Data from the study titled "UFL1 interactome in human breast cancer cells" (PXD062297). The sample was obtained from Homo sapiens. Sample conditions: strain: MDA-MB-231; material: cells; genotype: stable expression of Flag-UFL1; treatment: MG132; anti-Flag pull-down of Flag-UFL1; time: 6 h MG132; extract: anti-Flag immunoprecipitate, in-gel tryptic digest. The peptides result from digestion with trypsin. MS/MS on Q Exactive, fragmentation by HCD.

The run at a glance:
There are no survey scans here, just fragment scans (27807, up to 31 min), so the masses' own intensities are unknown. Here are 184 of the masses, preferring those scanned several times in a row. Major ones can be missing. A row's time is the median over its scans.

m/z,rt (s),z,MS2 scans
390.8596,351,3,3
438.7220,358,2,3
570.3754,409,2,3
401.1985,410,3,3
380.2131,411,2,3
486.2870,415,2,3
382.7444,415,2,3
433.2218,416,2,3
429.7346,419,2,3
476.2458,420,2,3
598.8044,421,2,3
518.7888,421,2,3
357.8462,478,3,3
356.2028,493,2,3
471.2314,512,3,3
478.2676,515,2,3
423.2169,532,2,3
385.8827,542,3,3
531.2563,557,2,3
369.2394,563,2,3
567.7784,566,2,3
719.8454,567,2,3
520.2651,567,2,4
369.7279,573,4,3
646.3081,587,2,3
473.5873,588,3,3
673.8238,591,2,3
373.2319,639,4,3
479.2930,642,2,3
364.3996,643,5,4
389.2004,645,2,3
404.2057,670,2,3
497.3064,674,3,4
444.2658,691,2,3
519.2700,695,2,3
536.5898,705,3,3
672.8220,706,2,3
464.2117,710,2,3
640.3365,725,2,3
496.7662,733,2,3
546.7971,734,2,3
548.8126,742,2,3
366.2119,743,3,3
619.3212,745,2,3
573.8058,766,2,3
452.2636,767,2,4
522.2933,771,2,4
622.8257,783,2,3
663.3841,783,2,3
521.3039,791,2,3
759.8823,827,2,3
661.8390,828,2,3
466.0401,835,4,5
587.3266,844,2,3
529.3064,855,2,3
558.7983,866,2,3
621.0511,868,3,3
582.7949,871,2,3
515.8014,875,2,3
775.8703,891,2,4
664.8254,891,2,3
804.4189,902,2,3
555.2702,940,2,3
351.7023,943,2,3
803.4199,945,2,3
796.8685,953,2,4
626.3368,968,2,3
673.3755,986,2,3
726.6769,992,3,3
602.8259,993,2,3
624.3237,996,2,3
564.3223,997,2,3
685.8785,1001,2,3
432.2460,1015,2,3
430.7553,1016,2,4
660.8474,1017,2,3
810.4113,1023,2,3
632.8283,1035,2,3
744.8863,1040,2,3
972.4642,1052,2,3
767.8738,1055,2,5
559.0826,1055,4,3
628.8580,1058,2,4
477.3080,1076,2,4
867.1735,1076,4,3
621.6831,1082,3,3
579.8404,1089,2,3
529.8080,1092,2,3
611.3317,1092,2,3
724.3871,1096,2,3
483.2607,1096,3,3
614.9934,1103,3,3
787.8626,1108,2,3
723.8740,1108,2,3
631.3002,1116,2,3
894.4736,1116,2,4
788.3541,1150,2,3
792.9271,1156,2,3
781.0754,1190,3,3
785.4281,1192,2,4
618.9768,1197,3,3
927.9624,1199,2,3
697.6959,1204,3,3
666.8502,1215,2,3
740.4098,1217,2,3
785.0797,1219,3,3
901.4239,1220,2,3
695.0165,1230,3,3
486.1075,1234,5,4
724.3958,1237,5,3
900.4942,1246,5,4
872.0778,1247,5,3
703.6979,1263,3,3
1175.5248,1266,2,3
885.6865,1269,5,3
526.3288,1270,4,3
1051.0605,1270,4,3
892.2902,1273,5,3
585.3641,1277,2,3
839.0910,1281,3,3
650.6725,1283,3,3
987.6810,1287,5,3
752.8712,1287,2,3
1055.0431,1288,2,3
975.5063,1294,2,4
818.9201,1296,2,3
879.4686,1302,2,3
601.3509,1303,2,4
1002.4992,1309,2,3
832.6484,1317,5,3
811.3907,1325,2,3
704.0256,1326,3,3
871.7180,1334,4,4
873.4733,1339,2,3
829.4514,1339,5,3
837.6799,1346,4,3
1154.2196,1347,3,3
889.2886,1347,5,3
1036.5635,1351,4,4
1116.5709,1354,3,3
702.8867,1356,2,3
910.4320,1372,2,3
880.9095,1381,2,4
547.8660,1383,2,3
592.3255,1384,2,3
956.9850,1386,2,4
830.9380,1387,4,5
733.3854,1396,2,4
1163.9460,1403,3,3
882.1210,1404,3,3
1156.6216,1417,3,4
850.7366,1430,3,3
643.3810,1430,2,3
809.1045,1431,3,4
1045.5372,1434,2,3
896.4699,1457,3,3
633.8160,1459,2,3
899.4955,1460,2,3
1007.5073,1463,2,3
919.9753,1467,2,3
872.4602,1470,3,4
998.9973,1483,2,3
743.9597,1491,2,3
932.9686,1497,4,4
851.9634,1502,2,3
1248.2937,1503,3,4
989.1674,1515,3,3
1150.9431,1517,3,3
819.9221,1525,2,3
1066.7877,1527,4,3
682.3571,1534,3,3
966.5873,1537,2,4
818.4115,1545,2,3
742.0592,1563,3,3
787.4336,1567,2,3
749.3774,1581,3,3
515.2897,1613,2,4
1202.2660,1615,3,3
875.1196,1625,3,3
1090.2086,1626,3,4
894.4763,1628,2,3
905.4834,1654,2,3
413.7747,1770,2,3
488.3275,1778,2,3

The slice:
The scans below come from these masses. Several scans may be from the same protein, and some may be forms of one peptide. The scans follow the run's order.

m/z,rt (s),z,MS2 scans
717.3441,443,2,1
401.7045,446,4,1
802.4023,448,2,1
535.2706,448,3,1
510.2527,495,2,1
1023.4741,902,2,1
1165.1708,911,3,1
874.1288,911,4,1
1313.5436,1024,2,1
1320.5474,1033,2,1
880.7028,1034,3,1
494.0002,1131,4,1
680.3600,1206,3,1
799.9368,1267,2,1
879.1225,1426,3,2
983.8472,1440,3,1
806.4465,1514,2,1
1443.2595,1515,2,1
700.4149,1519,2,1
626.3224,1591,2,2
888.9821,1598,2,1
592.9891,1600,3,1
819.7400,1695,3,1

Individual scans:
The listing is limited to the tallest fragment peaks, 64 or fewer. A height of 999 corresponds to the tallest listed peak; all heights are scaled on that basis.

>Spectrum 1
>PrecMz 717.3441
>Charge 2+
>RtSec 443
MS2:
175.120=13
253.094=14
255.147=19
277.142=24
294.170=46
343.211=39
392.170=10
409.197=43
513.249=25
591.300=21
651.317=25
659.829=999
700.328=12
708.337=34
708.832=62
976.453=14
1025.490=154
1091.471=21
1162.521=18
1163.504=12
Rank 1: DHRPPC[Carbamidomethyl]AQEAPR
Match probability: 99%
Could also be: n/a
Peak labels: 659.829 -> y11++, 1025.490 -> y9+, 708.832 -> parent-NH3++, 294.170 -> int(HR), 409.197 -> b3+, 343.211 -> y3+, 708.337 -> parent-H2O++, 513.249 -> y9++, 651.317 -> y11-NH3++, 1091.471 -> b9+, 591.300 -> y10++, 255.147 -> y2-NH3+, 1162.521 -> b10+, 253.094 -> b2+, 175.120 -> y1+, 392.170 -> b3-NH3+

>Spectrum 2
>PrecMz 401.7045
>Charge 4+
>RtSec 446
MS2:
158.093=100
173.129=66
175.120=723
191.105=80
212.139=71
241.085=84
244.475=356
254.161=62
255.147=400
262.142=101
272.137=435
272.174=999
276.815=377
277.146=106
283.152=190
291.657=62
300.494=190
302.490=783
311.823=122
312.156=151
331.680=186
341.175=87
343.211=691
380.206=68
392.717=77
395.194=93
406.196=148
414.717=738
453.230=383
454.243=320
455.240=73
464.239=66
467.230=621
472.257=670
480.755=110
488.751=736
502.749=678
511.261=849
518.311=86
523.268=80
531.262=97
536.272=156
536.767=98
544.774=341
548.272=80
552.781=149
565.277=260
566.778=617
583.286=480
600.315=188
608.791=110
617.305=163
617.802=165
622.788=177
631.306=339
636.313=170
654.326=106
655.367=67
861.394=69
Rank 1: RDHRPPC[Propionamide]AQEAPR
Match probability: 90%
Could also be: n/a
Peak labels: 272.174 -> y2+, 175.120 -> y1+, 343.211 -> y3+, 502.749 -> b8++, 472.257 -> y4+, 467.230 -> b7++, 566.778 -> b9++, 583.286 -> y5-NH3+, 272.137 -> b2+, 255.147 -> y2-NH3+, 631.306 -> b10++, 454.243 -> y4-H2O+, 283.152 -> b4++, 600.315 -> y5+, 331.680 -> b5++, 622.788 -> b10-NH3++, 311.823 -> b7+++, 654.326 -> y6-NH3+, 158.093 -> y1-NH3+, 548.272 -> b4-NH3+, 380.206 -> b6++, 254.161 -> y2-H2O+, 291.657 -> y5-H2O++

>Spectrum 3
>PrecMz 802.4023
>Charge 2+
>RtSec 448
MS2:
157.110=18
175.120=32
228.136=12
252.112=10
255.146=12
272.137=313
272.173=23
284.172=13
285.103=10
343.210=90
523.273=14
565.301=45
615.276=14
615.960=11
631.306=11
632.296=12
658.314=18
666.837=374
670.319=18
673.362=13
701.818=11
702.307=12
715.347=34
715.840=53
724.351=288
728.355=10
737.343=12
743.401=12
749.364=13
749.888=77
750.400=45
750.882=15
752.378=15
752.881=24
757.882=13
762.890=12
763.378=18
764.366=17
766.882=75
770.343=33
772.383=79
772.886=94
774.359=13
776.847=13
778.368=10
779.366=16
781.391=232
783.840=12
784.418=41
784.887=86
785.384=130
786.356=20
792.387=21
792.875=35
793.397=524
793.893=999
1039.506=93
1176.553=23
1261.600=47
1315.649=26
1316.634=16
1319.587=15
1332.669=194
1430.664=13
Same neutral mass as scan 2, in a different charge state and at about the same time. A modification may sit on another residue here, which would move the fragments between the two sites. Shared peaks include that scan's b2+, b10++, y1+, y2+ and y3+.
Rank 1: RDHRPPC[Carbamidomethyl]AQE[Methyl]APR
Match probability: 85%
Could also be: n/a
Peak labels: 793.893 -> parent-NH3++, 793.397 -> parent-H2O++, 666.837 -> y11++, 272.137 -> b2+, 724.351 -> y12++, 1332.669 -> y11+, 1039.506 -> y9+, 343.210 -> y3+, 715.840 -> y12-NH3++, 1261.600 -> b10+, 565.301 -> b4+, 715.347 -> b12++, 175.120 -> y1+, 1315.649 -> y11-NH3+, 272.173 -> y2+, 157.110 -> y1-H2O+, 1430.664 -> y12-NH3+, 255.146 -> y2-NH3+, 631.306 -> b10++

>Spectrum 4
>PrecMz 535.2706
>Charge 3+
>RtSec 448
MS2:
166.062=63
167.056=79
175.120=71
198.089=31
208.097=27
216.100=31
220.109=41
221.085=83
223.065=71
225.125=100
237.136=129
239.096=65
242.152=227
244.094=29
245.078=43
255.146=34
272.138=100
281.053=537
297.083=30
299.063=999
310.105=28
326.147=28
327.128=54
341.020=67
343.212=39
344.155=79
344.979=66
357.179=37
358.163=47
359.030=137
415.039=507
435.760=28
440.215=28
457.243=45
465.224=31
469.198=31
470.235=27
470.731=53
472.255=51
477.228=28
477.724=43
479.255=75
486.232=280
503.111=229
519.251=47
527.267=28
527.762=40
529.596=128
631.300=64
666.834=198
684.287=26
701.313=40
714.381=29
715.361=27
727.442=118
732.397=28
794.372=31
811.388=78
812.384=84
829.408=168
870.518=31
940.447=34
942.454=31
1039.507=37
Rank 1: RDHRPPC[Propionamide]AQEAPR
Match probability: 35%
Could also be: n/a
Peak labels: 666.834 -> y11++, 529.596 -> parent-NH3+++, 272.138 -> b2+, 175.120 -> y1+, 631.300 -> b10++, 472.255 -> y4+, 343.212 -> y3+, 1039.507 -> y9+, 255.146 -> y2-NH3+, 942.454 -> y8+

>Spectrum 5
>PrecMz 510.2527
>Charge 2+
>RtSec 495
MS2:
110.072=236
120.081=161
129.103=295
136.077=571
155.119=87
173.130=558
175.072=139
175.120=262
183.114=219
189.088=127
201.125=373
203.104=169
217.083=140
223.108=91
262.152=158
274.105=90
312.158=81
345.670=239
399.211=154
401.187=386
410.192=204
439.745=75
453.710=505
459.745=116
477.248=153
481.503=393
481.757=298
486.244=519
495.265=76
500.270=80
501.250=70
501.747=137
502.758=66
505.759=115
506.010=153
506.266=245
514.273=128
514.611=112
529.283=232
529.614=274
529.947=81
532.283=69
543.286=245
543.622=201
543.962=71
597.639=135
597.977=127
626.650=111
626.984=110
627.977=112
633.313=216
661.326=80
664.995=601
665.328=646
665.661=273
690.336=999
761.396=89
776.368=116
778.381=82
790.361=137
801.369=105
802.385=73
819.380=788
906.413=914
Rank 1: LSEGFSHSR
Match probability: 99%
Could also be: n/a
Peak labels: 690.336 -> y6+, 906.413 -> y8+, 819.380 -> y7+, 173.130 -> a2+, 486.244 -> y4+, 453.710 -> y8++, 401.187 -> y7-H2O++, 201.125 -> b2+, 175.120 -> y1+, 345.670 -> y6++, 110.072 -> imm. H, 183.114 -> b2-H2O+, 633.313 -> y5+, 410.192 -> y7++, 120.081 -> imm. F, 262.152 -> y2+, 399.211 -> y3+, 217.083 -> int(SE), 189.088 -> int(SE-CO), 801.369 -> y7-H2O+, 274.105 -> int(SEG), 312.158 -> b3-H2O+, 501.250 -> parent-H2O++

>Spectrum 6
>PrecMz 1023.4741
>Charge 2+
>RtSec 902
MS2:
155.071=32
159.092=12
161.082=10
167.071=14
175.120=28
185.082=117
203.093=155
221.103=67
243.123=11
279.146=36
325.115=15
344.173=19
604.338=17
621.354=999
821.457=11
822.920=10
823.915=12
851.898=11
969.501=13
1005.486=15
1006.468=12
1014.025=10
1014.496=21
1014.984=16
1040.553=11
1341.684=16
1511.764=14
Rank 1: TSDAC[Carbamidomethyl]GLSDVAHVESLQEK
Match probability: 85%
Could also be: n/a
Peak labels: 1014.496 -> parent-H2O++, 604.338 -> y5+, 1341.684 -> y12+, 1014.984 -> parent-NH3++, 1511.764 -> y14+, 969.501 -> y8+, 1040.553 -> y9+

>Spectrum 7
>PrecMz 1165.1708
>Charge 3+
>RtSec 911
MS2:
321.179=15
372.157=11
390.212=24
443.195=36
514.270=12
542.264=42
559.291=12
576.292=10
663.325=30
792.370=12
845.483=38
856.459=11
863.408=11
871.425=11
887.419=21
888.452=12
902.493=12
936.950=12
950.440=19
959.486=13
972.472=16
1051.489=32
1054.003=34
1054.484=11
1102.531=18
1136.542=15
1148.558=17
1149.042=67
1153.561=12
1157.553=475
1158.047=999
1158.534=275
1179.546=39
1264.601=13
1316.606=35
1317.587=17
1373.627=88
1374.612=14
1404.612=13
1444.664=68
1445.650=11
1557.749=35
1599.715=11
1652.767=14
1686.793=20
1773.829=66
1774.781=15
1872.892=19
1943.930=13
Rank 1: IALESEGRPEEQMESDNC[Propionamide]SGGDDDWTHLSSK
Match probability: 35%
Could also be: n/a
Peak labels: 1686.793 -> b15+, 1317.587 -> y12+, 321.179 -> y3+, 1404.612 -> y13+, 1599.715 -> b14+, 856.459 -> b8+

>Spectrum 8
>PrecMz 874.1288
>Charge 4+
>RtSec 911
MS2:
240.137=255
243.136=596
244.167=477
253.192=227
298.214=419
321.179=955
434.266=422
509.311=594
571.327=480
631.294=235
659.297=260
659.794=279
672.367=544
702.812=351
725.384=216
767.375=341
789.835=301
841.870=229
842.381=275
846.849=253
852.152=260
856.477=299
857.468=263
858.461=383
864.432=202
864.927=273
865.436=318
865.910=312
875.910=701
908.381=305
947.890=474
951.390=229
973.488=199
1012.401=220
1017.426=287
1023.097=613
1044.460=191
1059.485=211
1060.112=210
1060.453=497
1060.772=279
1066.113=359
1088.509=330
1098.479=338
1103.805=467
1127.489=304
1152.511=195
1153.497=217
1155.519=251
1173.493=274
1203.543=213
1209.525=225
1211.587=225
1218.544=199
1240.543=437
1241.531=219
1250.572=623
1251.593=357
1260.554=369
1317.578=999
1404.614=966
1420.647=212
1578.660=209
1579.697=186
Rank 1: IALESEGRPEEQMESDNC[Propionamide]SGGDDDWTHLSSK
Match probability: 90%
Could also be: n/a
Peak labels: 1317.578 -> y12+, 1404.614 -> y13+, 321.179 -> y3+, 1023.097 -> y27+++, 243.136 -> int(LE), 672.367 -> y6+, 571.327 -> y5+, 947.890 -> y17++, 1103.805 -> y29+++, 434.266 -> y4+, 298.214 -> b3+, 858.461 -> y7+, 1260.554 -> y11+, 1066.113 -> y28+++, 702.812 -> y13++, 1088.509 -> y9+, 1127.489 -> y30+++, 789.835 -> y14++, 659.794 -> y12++ 13C, 659.297 -> y12++, 846.849 -> y15++, 1211.587 -> b11+, 1012.401 -> y18++, 1203.543 -> y10+, 1578.660 -> y14+, 973.488 -> y8+

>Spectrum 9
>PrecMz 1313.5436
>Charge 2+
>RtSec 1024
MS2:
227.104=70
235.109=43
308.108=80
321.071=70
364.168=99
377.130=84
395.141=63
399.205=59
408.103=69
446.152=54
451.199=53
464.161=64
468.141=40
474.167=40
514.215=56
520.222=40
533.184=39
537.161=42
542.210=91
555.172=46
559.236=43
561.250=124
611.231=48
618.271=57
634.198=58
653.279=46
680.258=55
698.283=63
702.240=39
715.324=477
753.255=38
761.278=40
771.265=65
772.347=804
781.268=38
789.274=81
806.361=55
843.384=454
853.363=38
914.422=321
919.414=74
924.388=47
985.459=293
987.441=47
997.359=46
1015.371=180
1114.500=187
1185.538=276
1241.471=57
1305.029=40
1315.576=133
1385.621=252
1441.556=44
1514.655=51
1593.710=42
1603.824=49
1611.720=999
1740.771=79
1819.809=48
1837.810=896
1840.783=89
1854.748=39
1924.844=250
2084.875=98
Rank 1: FSFC[Carbamidomethyl]C[Carbamidomethyl]SPEPEAEAEAAAGPGPC[Carbamidomethyl]ER
Match probability: 99%
Could also be: n/a
Peak labels: 1611.720 -> y16+, 1837.810 -> y18+, 772.347 -> y7+, 715.324 -> y6+, 843.384 -> y8+, 914.422 -> y9+, 985.459 -> y10+, 1185.538 -> y12+, 1385.621 -> y14+, 1924.844 -> y19+, 1114.500 -> y11+, 1015.371 -> b8+, 561.250 -> y4+, 364.168 -> b3-H2O+, 2084.875 -> y20+, 542.210 -> b4+, 377.130 -> int(SFC[Carbamidomethyl]-H2O), 789.274 -> b6+, 308.108 -> int(FC[Carbamidomethyl]), 1740.771 -> y17+, 919.414 -> y18++, 227.104 -> int(PE), 321.071 -> int(C[Carbamidomethyl]C[Carbamidomethyl]), 408.103 -> int(C[Carbamidomethyl]C[Carbamidomethyl]S), 771.265 -> b6-H2O+, 395.141 -> int(SFC[Carbamidomethyl]), 1241.471 -> b10+, 618.271 -> y5+, 514.215 -> a4+, 806.361 -> y16++, 1514.655 -> y15+, 1819.809 -> y18-H2O+, 555.172 -> int(SFC[Carbamidomethyl]C[Carbamidomethyl]), 997.359 -> b8-H2O+, 653.279 -> int(PEPEAE), 1441.556 -> b12+, 235.109 -> b2+, 1593.710 -> y16-H2O+, 468.141 -> int(FC[Carbamidomethyl]C[Carbamidomethyl]), 1305.029 -> parent-NH3++, 761.278 -> a6+, 474.167 -> int(C[Carbamidomethyl]SPE), 702.240 -> b5+, 1854.748 -> b17+

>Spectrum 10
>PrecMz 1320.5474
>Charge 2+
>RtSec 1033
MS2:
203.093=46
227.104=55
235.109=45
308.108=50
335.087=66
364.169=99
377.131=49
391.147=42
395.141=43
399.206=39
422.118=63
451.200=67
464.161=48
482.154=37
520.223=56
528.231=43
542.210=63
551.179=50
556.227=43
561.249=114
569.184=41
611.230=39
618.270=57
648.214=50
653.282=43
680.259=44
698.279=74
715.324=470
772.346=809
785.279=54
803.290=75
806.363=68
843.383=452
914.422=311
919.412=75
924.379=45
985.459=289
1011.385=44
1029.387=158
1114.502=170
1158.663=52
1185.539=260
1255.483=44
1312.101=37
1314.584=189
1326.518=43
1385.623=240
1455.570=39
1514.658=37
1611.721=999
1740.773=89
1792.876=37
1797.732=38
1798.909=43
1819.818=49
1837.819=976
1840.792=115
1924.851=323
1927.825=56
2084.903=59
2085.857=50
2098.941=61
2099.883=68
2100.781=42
Compared with scan 9, the neutral mass is about 14.01 Da heavier. Shared peaks include scan 9's y14+, y15+, y16+, y16++, y17+, y18+, y18++ and y19+. Moved by the same mass: scan 9's b4+ to 556.227, b6+ to 803.290, b8+ to 1029.387, b10+ to 1255.483, b12+ to 1455.570.
Rank 1: FSFC[Propionamide]C[Carbamidomethyl]SPEPEAEAEAAAGPGPC[Carbamidomethyl]ER
Match probability: 75%
Could also be: n/a
Peak labels: 1611.721 -> y16+, 1837.819 -> y18+, 772.346 -> y7+, 715.324 -> y6+, 843.383 -> y8+, 1924.851 -> y19+, 914.422 -> y9+, 985.459 -> y10+, 1185.539 -> y12+, 1385.623 -> y14+, 1314.584 -> y13+, 1114.502 -> y11+, 1029.387 -> b8+, 561.249 -> y4+, 364.169 -> b3-H2O+, 1740.773 -> y17+, 803.290 -> b6+, 919.412 -> y18++, 806.363 -> y16++, 335.087 -> int(C[Propionamide]C[Carbamidomethyl]), 422.118 -> int(C[Propionamide]C[Carbamidomethyl]S), 618.270 -> y5+, 227.104 -> int(PE), 785.279 -> b6-H2O+, 1819.818 -> y18-H2O+, 235.109 -> b2+, 1255.483 -> b10+, 1011.385 -> b8-H2O+, 653.282 -> int(PEPEAE), 556.227 -> b4+, 528.231 -> a4+, 1326.518 -> b11+, 1455.570 -> b12+, 1797.732 -> b16+, 482.154 -> int(FC[Propionamide]C[Carbamidomethyl]), 1514.658 -> y15+

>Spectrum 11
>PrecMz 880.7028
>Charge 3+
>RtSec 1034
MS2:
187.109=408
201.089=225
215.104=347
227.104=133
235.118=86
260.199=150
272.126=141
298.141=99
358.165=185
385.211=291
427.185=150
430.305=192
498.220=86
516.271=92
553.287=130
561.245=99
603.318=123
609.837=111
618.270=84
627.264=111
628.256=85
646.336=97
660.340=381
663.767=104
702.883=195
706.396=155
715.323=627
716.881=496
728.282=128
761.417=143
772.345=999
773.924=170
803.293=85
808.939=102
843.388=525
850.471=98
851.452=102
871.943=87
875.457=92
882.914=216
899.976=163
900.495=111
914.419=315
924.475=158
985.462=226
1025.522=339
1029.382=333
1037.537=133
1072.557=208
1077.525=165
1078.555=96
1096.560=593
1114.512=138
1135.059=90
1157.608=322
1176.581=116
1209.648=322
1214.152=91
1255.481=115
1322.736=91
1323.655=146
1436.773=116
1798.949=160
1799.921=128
Rank 1: FSFC[Carbamidomethyl]C[Propionamide]SPEPEAEAEAAAGPGPC[Carbamidomethyl]ER
Match probability: 35%
Could also be: n/a
Peak labels: 772.345 -> y7+, 715.323 -> y6+, 843.388 -> y8+, 1029.382 -> b8+, 914.419 -> y9+, 985.462 -> y10+, 358.165 -> y6++, 427.185 -> int(EPEA), 272.126 -> y4-H2O++, 1114.512 -> y11+, 1255.481 -> b10+, 627.264 -> int(PEAEAE), 298.141 -> int(PEA), 561.245 -> y4+, 498.220 -> int(PEAEA), 803.293 -> b6+, 618.270 -> y5+

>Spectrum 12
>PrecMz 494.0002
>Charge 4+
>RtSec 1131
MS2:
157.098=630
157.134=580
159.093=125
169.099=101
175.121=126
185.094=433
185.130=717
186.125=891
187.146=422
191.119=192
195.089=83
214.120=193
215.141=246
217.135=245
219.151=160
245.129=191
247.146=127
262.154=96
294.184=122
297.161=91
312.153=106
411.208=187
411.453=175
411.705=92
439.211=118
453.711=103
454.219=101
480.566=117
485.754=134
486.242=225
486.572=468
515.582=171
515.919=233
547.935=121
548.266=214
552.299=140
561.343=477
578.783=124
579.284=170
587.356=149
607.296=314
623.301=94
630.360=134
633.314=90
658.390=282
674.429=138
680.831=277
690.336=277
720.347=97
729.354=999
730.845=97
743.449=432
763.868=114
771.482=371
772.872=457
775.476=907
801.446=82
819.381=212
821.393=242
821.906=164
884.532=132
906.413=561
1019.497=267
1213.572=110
Relative to scan 5, this peptide measures about 953.48 Da heavier. The peaks in common include scan 5's y1+, y2+, y4+, y5+, y6+, y7+, y8+ and y8++.
Rank 1: LAFPSPFGHLSEGFSHSR
Match probability: 99%
Could also be: n/a
Peak labels: 729.354 -> y13++, 185.130 -> b2+, 157.098 -> int(PS-CO), 157.134 -> a2+, 906.413 -> y8+, 486.572 -> y13+++, 772.872 -> y14++, 185.094 -> int(PS), 607.296 -> y11++, 690.336 -> y6+, 680.831 -> y12++, 1019.497 -> y9+, 821.393 -> y15++, 515.919 -> y14+++ 13C, 486.242 -> y4+, 548.266 -> y15+++ 13C, 819.381 -> y7+, 245.129 -> y2-NH3+, 515.582 -> y14+++, 579.284 -> y10++ 13C, 552.299 -> int(PFGHL), 175.121 -> y1+, 578.783 -> y10++, 547.935 -> y15+++, 439.211 -> int(PFGH), 763.868 -> y14-H2O++, 1213.572 -> y11+, 453.711 -> y8++, 454.219 -> y12+++, 720.347 -> y13-H2O++, 262.154 -> y2+, 623.301 -> int(PSPFGH), 633.314 -> y5+, 195.089 -> int(GH)

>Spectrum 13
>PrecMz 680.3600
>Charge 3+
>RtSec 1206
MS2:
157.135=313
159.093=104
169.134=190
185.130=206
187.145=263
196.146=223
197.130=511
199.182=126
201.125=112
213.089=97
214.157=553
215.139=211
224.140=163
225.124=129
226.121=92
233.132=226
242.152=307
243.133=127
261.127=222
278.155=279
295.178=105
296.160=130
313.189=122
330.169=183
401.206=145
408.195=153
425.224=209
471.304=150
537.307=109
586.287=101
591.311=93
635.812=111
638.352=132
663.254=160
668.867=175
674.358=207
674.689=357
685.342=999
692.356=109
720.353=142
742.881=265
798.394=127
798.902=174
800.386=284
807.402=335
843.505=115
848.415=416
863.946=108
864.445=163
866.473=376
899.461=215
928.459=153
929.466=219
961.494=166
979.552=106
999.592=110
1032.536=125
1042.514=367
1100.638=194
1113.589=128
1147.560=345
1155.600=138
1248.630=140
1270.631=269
Rank 1: QLALETIDINKDPYFMK
Match probability: 99%
Could also be: n/a
Peak labels: 685.342 -> y5+, 214.157 -> a2+, 197.130 -> int(TI-H2O), 866.473 -> b8-H2O+, 1042.514 -> y8+, 674.689 -> parent-NH3+++, 807.402 -> y13++, 157.135 -> int(LA-CO), 242.152 -> b2+, 278.155 -> y2+, 1270.631 -> y10+, 742.881 -> y12++, 187.145 -> int(TI-CO), 261.127 -> y2-NH3+, 899.461 -> y15++, 215.139 -> int(TI), 425.224 -> y3+, 674.358 -> parent-H2O+++, 185.130 -> int(LA), 330.169 -> int(TID), 668.867 -> b12-H2O++, 798.902 -> y13-H2O++ 13C, 864.445 -> y14++ 13C, 224.140 -> b2-H2O+, 928.459 -> y7+, 408.195 -> y3-NH3+, 1155.600 -> y9+, 638.352 -> b6-H2O+, 296.160 -> b3-NH3+, 225.124 -> b2-NH3+, 798.394 -> y13-H2O++, 313.189 -> b3+, 635.812 -> y10++, 692.356 -> y11++, 537.307 -> b5-H2O+, 863.946 -> y14++, 979.552 -> b9-H2O+, 295.178 -> b3-H2O+, 213.089 -> int(DP)

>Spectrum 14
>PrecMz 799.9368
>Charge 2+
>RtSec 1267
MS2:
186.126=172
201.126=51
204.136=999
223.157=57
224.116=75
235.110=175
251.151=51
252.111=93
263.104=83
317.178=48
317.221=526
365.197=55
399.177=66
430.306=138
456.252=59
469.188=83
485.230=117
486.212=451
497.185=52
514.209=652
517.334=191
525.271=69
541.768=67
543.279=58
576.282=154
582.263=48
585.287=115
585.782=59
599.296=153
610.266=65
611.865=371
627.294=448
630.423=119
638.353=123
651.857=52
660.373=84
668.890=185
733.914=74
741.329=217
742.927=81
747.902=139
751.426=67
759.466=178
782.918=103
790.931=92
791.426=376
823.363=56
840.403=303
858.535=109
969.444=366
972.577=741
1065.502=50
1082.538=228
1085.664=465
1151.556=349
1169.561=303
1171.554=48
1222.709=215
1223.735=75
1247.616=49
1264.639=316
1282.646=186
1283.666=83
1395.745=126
Rank 1: DFNHINVELSLLGK
Match probability: 99%
Could also be: n/a
Peak labels: 204.136 -> y2+, 972.577 -> y9+, 514.209 -> b4+, 317.221 -> y3+, 1085.664 -> y10+, 486.212 -> a4+, 627.294 -> b5+, 791.426 -> parent-NH3++, 611.865 -> y11++, 969.444 -> b8+, 1151.556 -> b10-H2O+, 1264.639 -> b11-H2O+, 1169.561 -> b10+, 840.403 -> b7+, 1082.538 -> b9+, 741.329 -> b6+, 1222.709 -> y11+, 517.334 -> y5+, 1282.646 -> b11+, 668.890 -> y12++, 759.466 -> y7+, 235.110 -> a2+, 186.126 -> y2-H2O+, 576.282 -> b10-H2O++, 599.296 -> a5+, 430.306 -> y4+, 1395.745 -> b12+, 630.423 -> y6+, 485.230 -> b8++, 585.287 -> b10++, 858.535 -> y8+, 252.111 -> int(NH), 790.931 -> parent-H2O++, 660.373 -> y12-NH3++, 263.104 -> b2+, 224.116 -> int(NH-CO), 733.914 -> y13-NH3++, 541.768 -> b9++, 399.177 -> int(FNH), 610.266 -> b5-NH3+, 223.157 -> int(HI-CO), 365.197 -> int(NHI), 497.185 -> b4-NH3+, 201.126 -> int(LS), 251.151 -> int(HI), 1065.502 -> b9-NH3+

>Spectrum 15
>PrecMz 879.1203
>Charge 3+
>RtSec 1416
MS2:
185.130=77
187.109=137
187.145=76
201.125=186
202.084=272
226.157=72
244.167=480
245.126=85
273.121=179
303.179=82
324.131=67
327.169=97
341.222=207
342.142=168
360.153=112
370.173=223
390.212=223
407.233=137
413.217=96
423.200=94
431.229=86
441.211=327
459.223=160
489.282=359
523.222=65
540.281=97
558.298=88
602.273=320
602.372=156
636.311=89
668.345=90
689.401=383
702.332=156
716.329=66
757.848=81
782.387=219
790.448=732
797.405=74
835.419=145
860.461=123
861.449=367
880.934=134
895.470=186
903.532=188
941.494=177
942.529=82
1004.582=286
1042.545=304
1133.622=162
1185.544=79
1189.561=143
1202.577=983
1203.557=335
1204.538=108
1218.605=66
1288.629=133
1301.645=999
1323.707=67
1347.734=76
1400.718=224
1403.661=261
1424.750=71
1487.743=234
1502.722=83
Rank 1: VTPEALHYDYVDVETLTSIVSAGR
Match probability: 99%
Could also be: n/a
Peak labels: 790.448 -> y8+, 689.401 -> y7+, 489.282 -> y5+, 1004.582 -> y10+, 1403.661 -> b12+, 390.212 -> y4+, 903.532 -> y9+, 201.125 -> b2+, 1133.622 -> y11+, 702.332 -> b12++, 602.372 -> y6+, 1189.561 -> b10+, 1288.629 -> b11+, 1502.722 -> b13+, 303.179 -> y3+

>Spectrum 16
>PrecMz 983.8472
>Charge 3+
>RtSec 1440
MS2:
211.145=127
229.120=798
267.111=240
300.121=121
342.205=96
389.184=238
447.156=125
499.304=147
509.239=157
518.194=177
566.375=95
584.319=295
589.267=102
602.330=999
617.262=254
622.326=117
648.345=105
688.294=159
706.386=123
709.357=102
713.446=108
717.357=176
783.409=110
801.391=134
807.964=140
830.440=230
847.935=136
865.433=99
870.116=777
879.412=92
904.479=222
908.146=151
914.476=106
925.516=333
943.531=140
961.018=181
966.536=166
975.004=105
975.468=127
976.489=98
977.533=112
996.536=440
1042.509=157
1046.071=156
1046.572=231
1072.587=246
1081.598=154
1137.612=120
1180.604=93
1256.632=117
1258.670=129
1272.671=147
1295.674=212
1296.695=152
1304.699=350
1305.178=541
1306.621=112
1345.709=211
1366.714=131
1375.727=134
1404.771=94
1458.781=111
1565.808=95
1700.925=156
Rank 1: DLLPSDM[Oxidation]AVALLEAQAGTGHIIDPATSAR
Match probability: 99%
Could also be: n/a
Peak labels: 602.330 -> y6+, 229.120 -> b2+, 870.116 -> y26+++, 996.536 -> y20++, 925.516 -> y9-H2O+, 584.319 -> y6-H2O+, 617.262 -> int(PSDM[Oxidation]AV), 1072.587 -> y22-H2O++, 1046.572 -> y21++ 13C, 830.440 -> y8+, 904.479 -> y18++, 1295.674 -> y13+, 961.018 -> y19++, 518.194 -> int(PSDM[Oxidation]A), 717.357 -> y7+, 1046.071 -> y21++, 1081.598 -> y22++, 943.531 -> y9+, 847.935 -> y17++, 1366.714 -> y14+, 211.145 -> int(LP), 447.156 -> int(PSDM[Oxidation]), 300.121 -> int(PSD), 1137.612 -> y11+, 783.409 -> y16++, 648.345 -> y13++, 342.205 -> b3+, 1565.808 -> y16+

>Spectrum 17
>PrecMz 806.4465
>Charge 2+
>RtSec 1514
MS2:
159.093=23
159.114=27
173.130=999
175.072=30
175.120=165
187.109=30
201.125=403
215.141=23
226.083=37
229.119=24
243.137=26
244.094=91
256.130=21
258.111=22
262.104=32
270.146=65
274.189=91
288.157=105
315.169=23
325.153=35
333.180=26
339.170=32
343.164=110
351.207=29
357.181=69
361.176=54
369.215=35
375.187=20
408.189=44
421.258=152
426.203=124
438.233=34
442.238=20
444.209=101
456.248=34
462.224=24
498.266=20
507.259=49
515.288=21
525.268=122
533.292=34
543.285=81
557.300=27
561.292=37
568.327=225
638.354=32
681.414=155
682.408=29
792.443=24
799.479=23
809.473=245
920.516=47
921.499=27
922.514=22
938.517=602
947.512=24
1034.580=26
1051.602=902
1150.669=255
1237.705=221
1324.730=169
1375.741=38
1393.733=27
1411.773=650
Rank 1: TVSSSVIEQLFFVR
Match probability: 99%
Could also be: n/a
Peak labels: 173.130 -> a2+, 1051.602 -> y8+, 1411.773 -> y12+, 938.517 -> y7+, 201.125 -> b2+, 1150.669 -> y9+, 809.473 -> y6+, 568.327 -> y4+, 1237.705 -> y10+, 1324.730 -> y11+, 175.120 -> y1+, 681.414 -> y5+, 421.258 -> y3+, 288.157 -> b3+, 444.209 -> b5-H2O+, 244.094 -> int(SSS-H2O), 274.189 -> y2+, 543.285 -> b6-H2O+, 357.181 -> b4-H2O+, 270.146 -> b3-H2O+, 361.176 -> int(VSSS), 561.292 -> b6+, 262.104 -> int(SSS), 175.072 -> int(SS), 187.109 -> int(VS), 159.114 -> int(VS-CO), 243.137 -> int(IE), 1034.580 -> y8-NH3+, 462.224 -> b5+, 792.443 -> y6-NH3+, 215.141 -> int(IE-CO), 258.111 -> int(EQ), 375.187 -> b4+

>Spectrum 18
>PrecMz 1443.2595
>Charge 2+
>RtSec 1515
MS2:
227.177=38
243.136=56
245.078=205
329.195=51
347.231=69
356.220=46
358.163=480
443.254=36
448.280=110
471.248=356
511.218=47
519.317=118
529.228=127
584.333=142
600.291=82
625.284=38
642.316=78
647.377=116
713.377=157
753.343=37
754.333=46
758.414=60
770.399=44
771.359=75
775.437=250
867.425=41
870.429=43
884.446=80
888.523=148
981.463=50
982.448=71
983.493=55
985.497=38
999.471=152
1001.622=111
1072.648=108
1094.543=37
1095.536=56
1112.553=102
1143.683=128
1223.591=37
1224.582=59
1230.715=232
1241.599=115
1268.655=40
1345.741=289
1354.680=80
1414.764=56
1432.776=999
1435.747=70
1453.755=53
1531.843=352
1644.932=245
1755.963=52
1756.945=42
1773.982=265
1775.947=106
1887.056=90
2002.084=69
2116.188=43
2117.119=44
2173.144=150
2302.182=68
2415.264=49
Rank 1: DELILEGNDIELVSN[Deamidated]SAALIQQATTVK
Match probability: 99%
Could also be: n/a
Peak labels: 1432.776 -> y14+, 358.163 -> b3+, 471.248 -> b4+, 1531.843 -> y15+, 1345.741 -> y13+, 1773.982 -> y17+, 775.437 -> y7+, 1644.932 -> y16+, 1230.715 -> y12+, 245.078 -> b2+, 713.377 -> b6+, 999.471 -> b9+, 2173.144 -> y21+, 888.523 -> y8+, 584.333 -> b5+, 1143.683 -> y11+, 519.317 -> y5+, 647.377 -> y6+, 1241.599 -> b11+, 448.280 -> y4+, 1072.648 -> y10+, 1112.553 -> b10+, 1887.056 -> y18+, 884.446 -> b8+, 1354.680 -> b12+, 982.448 -> b9-NH3+, 1435.747 -> b13-H2O+, 347.231 -> y3+, 2002.084 -> y19+, 2302.182 -> y22+, 758.414 -> y7-NH3+, 1224.582 -> b11-NH3+, 1414.764 -> y14-H2O+, 243.136 -> int(EL), 1095.536 -> b10-NH3+, 1453.755 -> b13+, 1755.963 -> y17-H2O+, 981.463 -> b9-H2O+, 2415.264 -> y23+, 356.220 -> int(ELI), 770.399 -> b7+, 1756.945 -> y17-NH3+, 227.177 -> int(LI), 1094.543 -> b10-H2O+, 1223.591 -> b11-H2O+, 443.254 -> a4+

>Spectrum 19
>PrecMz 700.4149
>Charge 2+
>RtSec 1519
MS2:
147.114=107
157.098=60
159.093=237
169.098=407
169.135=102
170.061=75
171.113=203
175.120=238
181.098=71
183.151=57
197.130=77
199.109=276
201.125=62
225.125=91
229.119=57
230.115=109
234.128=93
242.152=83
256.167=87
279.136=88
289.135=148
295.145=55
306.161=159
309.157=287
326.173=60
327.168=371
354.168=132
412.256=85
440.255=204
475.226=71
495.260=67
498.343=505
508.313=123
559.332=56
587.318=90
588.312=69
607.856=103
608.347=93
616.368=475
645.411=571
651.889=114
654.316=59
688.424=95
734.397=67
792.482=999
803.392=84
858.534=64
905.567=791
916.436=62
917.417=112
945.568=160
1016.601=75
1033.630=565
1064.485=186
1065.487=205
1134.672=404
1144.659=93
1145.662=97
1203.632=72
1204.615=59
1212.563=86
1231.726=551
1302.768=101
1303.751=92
Rank 1: PAPTQLFFPLIR
Match probability: 99%
Could also be: n/a
Peak labels: 792.482 -> y6+, 905.567 -> y7+, 645.411 -> y5+, 1033.630 -> y8+, 1231.726 -> y10+, 498.343 -> y4+, 616.368 -> y10++, 169.098 -> b2+, 1134.672 -> y9+, 327.168 -> int(PTQ), 309.157 -> int(PTQ-H2O), 199.109 -> int(PT), 175.120 -> y1+, 440.255 -> int(PTQL), 171.113 -> int(PT-CO), 651.889 -> y11++, 230.115 -> int(TQ), 607.856 -> y10-NH3++, 1302.768 -> y11+, 608.347 -> b6+, 242.152 -> int(QL), 1016.601 -> y8-NH3+, 181.098 -> int(PT-H2O), 495.260 -> b5+, 734.397 -> int(PTQLFF), 559.332 -> y9-NH3++, 295.145 -> int(FF)

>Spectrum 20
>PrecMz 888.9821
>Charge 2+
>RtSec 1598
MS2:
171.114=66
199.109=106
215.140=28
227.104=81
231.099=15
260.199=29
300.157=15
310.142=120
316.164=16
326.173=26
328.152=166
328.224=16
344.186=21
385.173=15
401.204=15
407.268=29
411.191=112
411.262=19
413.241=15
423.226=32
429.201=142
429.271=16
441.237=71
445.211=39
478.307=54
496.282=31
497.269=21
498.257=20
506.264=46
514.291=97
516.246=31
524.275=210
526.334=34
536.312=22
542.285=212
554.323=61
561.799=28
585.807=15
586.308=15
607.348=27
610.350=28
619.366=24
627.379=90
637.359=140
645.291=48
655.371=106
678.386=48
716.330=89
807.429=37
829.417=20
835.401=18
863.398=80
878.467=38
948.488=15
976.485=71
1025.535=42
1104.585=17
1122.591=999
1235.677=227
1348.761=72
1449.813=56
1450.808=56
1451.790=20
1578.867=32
Rank 1: TPETLLPFAEAEAFLK
Match probability: 99%
Could also be: n/a
Peak labels: 1122.591 -> y10+, 1235.677 -> y11+, 542.285 -> b5+, 524.275 -> b5-H2O+, 328.152 -> b3+, 429.201 -> b4+, 637.359 -> b6-H2O+, 310.142 -> b3-H2O+, 411.191 -> b4-H2O+, 655.371 -> b6+, 199.109 -> b2+, 514.291 -> a5+, 627.379 -> a6+, 227.104 -> int(PE), 1348.761 -> y12+, 441.237 -> int(PETL), 171.114 -> a2+, 554.323 -> int(PETLL), 1450.808 -> y13+ 13C, 1449.813 -> y13+, 478.307 -> y4+, 645.291 -> int(PFAEAE), 678.386 -> y6+, 1025.535 -> y9+, 445.211 -> int(PFAE), 878.467 -> y8+, 807.429 -> y7+, 516.246 -> int(PFAEA), 260.199 -> y2+, 407.268 -> y3+, 561.799 -> y10++, 215.140 -> int(TL), 607.348 -> y5+, 326.173 -> int(ETL-H2O), 344.186 -> int(ETL), 1104.585 -> y10-H2O+, 328.224 -> int(TLL), 300.157 -> a3+, 231.099 -> int(ET), 401.204 -> a4+

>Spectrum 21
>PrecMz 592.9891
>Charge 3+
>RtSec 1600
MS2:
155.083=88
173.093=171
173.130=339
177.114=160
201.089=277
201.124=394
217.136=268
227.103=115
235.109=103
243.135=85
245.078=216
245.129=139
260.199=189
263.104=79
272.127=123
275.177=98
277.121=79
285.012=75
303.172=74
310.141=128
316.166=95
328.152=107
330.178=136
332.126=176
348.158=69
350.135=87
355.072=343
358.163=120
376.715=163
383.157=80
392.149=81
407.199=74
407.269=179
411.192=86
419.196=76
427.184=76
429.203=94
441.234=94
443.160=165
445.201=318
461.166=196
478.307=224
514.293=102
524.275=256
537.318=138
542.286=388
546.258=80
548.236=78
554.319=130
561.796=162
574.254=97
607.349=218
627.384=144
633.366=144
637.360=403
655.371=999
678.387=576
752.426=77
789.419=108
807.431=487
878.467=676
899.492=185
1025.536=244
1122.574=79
Same neutral mass as scan 20, at another charge and at about the same time. Shared peaks include scan 20's y3+, y4+, y5+, y6+, y7+, y8+, y9+ and y10++.
Rank 1: TPETLLPFAEAEAFLK
Match probability: 98%
Could also be: n/a
Peak labels: 655.371 -> b6+, 878.467 -> y8+, 678.387 -> y6+, 807.431 -> y7+, 637.360 -> b6-H2O+, 542.286 -> b5+, 201.089 -> int(AE), 217.136 -> int(PF-CO), 524.275 -> b5-H2O+, 1025.536 -> y9+, 478.307 -> y4+, 607.349 -> y5+, 260.199 -> y2+, 899.492 -> b8+, 407.269 -> y3+, 173.093 -> int(AE-CO), 561.796 -> y10++, 245.129 -> int(PF), 554.319 -> int(PETLL), 310.141 -> b3-H2O+, 272.127 -> int(AEA), 227.103 -> int(PE), 789.419 -> y7-H2O+, 328.152 -> b3+, 514.293 -> a5+, 316.166 -> int(PFA), 429.203 -> b4+, 441.234 -> int(PETL), 411.192 -> b4-H2O+, 752.426 -> b7+, 419.196 -> int(FAEA), 348.158 -> int(FAE)

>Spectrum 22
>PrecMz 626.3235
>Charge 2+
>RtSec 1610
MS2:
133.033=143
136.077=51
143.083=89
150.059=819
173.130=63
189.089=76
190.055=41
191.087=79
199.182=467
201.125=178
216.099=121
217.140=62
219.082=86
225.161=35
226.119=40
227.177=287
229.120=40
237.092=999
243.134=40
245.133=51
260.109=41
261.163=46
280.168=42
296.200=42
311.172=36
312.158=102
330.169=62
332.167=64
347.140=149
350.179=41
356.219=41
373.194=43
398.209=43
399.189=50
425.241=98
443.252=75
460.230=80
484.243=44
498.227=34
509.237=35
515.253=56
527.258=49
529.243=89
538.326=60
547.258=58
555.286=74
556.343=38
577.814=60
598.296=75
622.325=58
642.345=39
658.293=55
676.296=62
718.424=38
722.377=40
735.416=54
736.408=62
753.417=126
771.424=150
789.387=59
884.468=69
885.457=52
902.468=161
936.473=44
Rank 1: LIESLSQMLSM
Match probability: 99%
Could also be: n/a
Peak labels: 237.092 -> y2+, 150.059 -> y1+, 199.182 -> a2+, 227.177 -> b2+, 201.125 -> int(SL), 902.468 -> b8+, 771.424 -> b7+, 347.140 -> int(SQM), 753.417 -> b7-H2O+, 216.099 -> int(SQ), 312.158 -> int(IES-H2O), 425.241 -> b4-H2O+, 219.082 -> y2-H2O+, 443.252 -> b4+, 884.468 -> b8-H2O+, 332.167 -> y3-H2O+, 173.130 -> int(SL-CO), 330.169 -> int(IES), 217.140 -> int(ML-CO), 538.326 -> b5-H2O+, 885.457 -> b8-NH3+, 245.133 -> int(ML), 373.194 -> int(QML), 260.109 -> int(QM), 356.219 -> b3+, 350.179 -> y3+, 243.134 -> int(IE), 556.343 -> b5+

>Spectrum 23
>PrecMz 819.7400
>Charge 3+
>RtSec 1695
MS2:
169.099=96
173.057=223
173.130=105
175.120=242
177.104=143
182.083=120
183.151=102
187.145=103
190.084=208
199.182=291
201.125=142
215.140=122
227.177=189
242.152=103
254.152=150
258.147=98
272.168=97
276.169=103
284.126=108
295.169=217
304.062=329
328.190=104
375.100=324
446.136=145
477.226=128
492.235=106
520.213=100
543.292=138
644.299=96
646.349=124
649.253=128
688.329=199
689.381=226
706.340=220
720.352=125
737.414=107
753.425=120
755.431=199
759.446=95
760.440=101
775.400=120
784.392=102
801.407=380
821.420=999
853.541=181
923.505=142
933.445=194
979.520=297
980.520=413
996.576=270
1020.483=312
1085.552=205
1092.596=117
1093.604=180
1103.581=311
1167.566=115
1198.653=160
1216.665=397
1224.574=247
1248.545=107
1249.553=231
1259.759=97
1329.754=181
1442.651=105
Rank 1: LIESLSQMLSMGFSDEGGWLTR
Match probability: 90%
Could also be: n/a
Peak labels: 1020.483 -> y9+, 199.182 -> a2+, 1224.574 -> y11+, 175.120 -> y1+, 689.381 -> y6+, 933.445 -> y8+, 227.177 -> b2+, 753.425 -> b7-H2O+, 1442.651 -> y13+, 276.169 -> y2+

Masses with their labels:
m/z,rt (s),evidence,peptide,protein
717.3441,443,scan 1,DHRPPC[Carbamidomethyl]AQEAPR,SQSTM1
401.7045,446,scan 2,RDHRPPC[Propionamide]AQEAPR,SQSTM1
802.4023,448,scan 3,RDHRPPC[Carbamidomethyl]AQE[Methyl]APR,SQSTM1
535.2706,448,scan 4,RDHRPPC[Propionamide]AQEAPR (only a guess),"SQSTM1, if the peptide is right"
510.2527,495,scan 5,LSEGFSHSR,SQSTM1
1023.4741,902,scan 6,TSDAC[Carbamidomethyl]GLSDVAHVESLQEK,NR2F2
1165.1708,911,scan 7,IALESEGRPEEQMESDNC[Propionamide]SGGDDDWTHLSSK (only a guess),"SQSTM1, if the peptide is right"
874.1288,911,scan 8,IALESEGRPEEQMESDNC[Propionamide]SGGDDDWTHLSSK,SQSTM1
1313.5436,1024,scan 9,FSFC[Carbamidomethyl]C[Carbamidomethyl]SPEPEAEAEAAAGPGPC[Carbamidomethyl]ER,SQSTM1
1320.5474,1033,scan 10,FSFC[Propionamide]C[Carbamidomethyl]SPEPEAEAEAAAGPGPC[Carbamidomethyl]ER (uncertain),"SQSTM1, if the peptide is right"
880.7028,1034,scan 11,FSFC[Carbamidomethyl]C[Propionamide]SPEPEAEAEAAAGPGPC[Carbamidomethyl]ER (only a guess),"SQSTM1, if the peptide is right"
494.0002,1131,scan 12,LAFPSPFGHLSEGFSHSR,SQSTM1
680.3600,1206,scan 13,QLALETIDINKDPYFMK,SF3A2
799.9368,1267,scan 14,DFNHINVELSLLGK,RPL9
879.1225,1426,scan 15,VTPEALHYDYVDVETLTSIVSAGR,AFAP1L1
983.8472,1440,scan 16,DLLPSDM[Oxidation]AVALLEAQAGTGHIIDPATSAR,PLEC
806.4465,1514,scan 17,TVSSSVIEQLFFVR,NR2F2 (or a close relative)
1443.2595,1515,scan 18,DELILEGNDIELVSN[Deamidated]SAALIQQATTVK,RPL9
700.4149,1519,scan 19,PAPTQLFFPLIR,PDP1
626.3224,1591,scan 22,LIESLSQMLSM,SQSTM1
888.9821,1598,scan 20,TPETLLPFAEAEAFLK,MAP7D1
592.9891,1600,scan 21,TPETLLPFAEAEAFLK,MAP7D1
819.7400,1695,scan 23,LIESLSQMLSMGFSDEGGWLTR,SQSTM1

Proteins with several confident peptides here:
- Scans 1, 2, 3, 5, 8, 9, 12, 22 and 23: 8 peptides of Sequestosome-1 (SQSTM1, Q13501). These scans cover residues 23-46, 107-119, 166-183, 314-344 and 394-415 of its 440 residues. Scans 4, 7, 10 and 11 may belong here too.
- Scans 6 and 17: 2 peptides of COUP transcription factor 2 (NR2F2, P24468). These scans cover residues 322-340 and 372-385 of its 414 residues. 1 of the peptides could also come from a close relative.
- Scans 14 and 18: 2 peptides of Large ribosomal subunit protein uL6 (RPL9, P32969). These scans cover residues 37-50 and 142-168 of its 192 residues.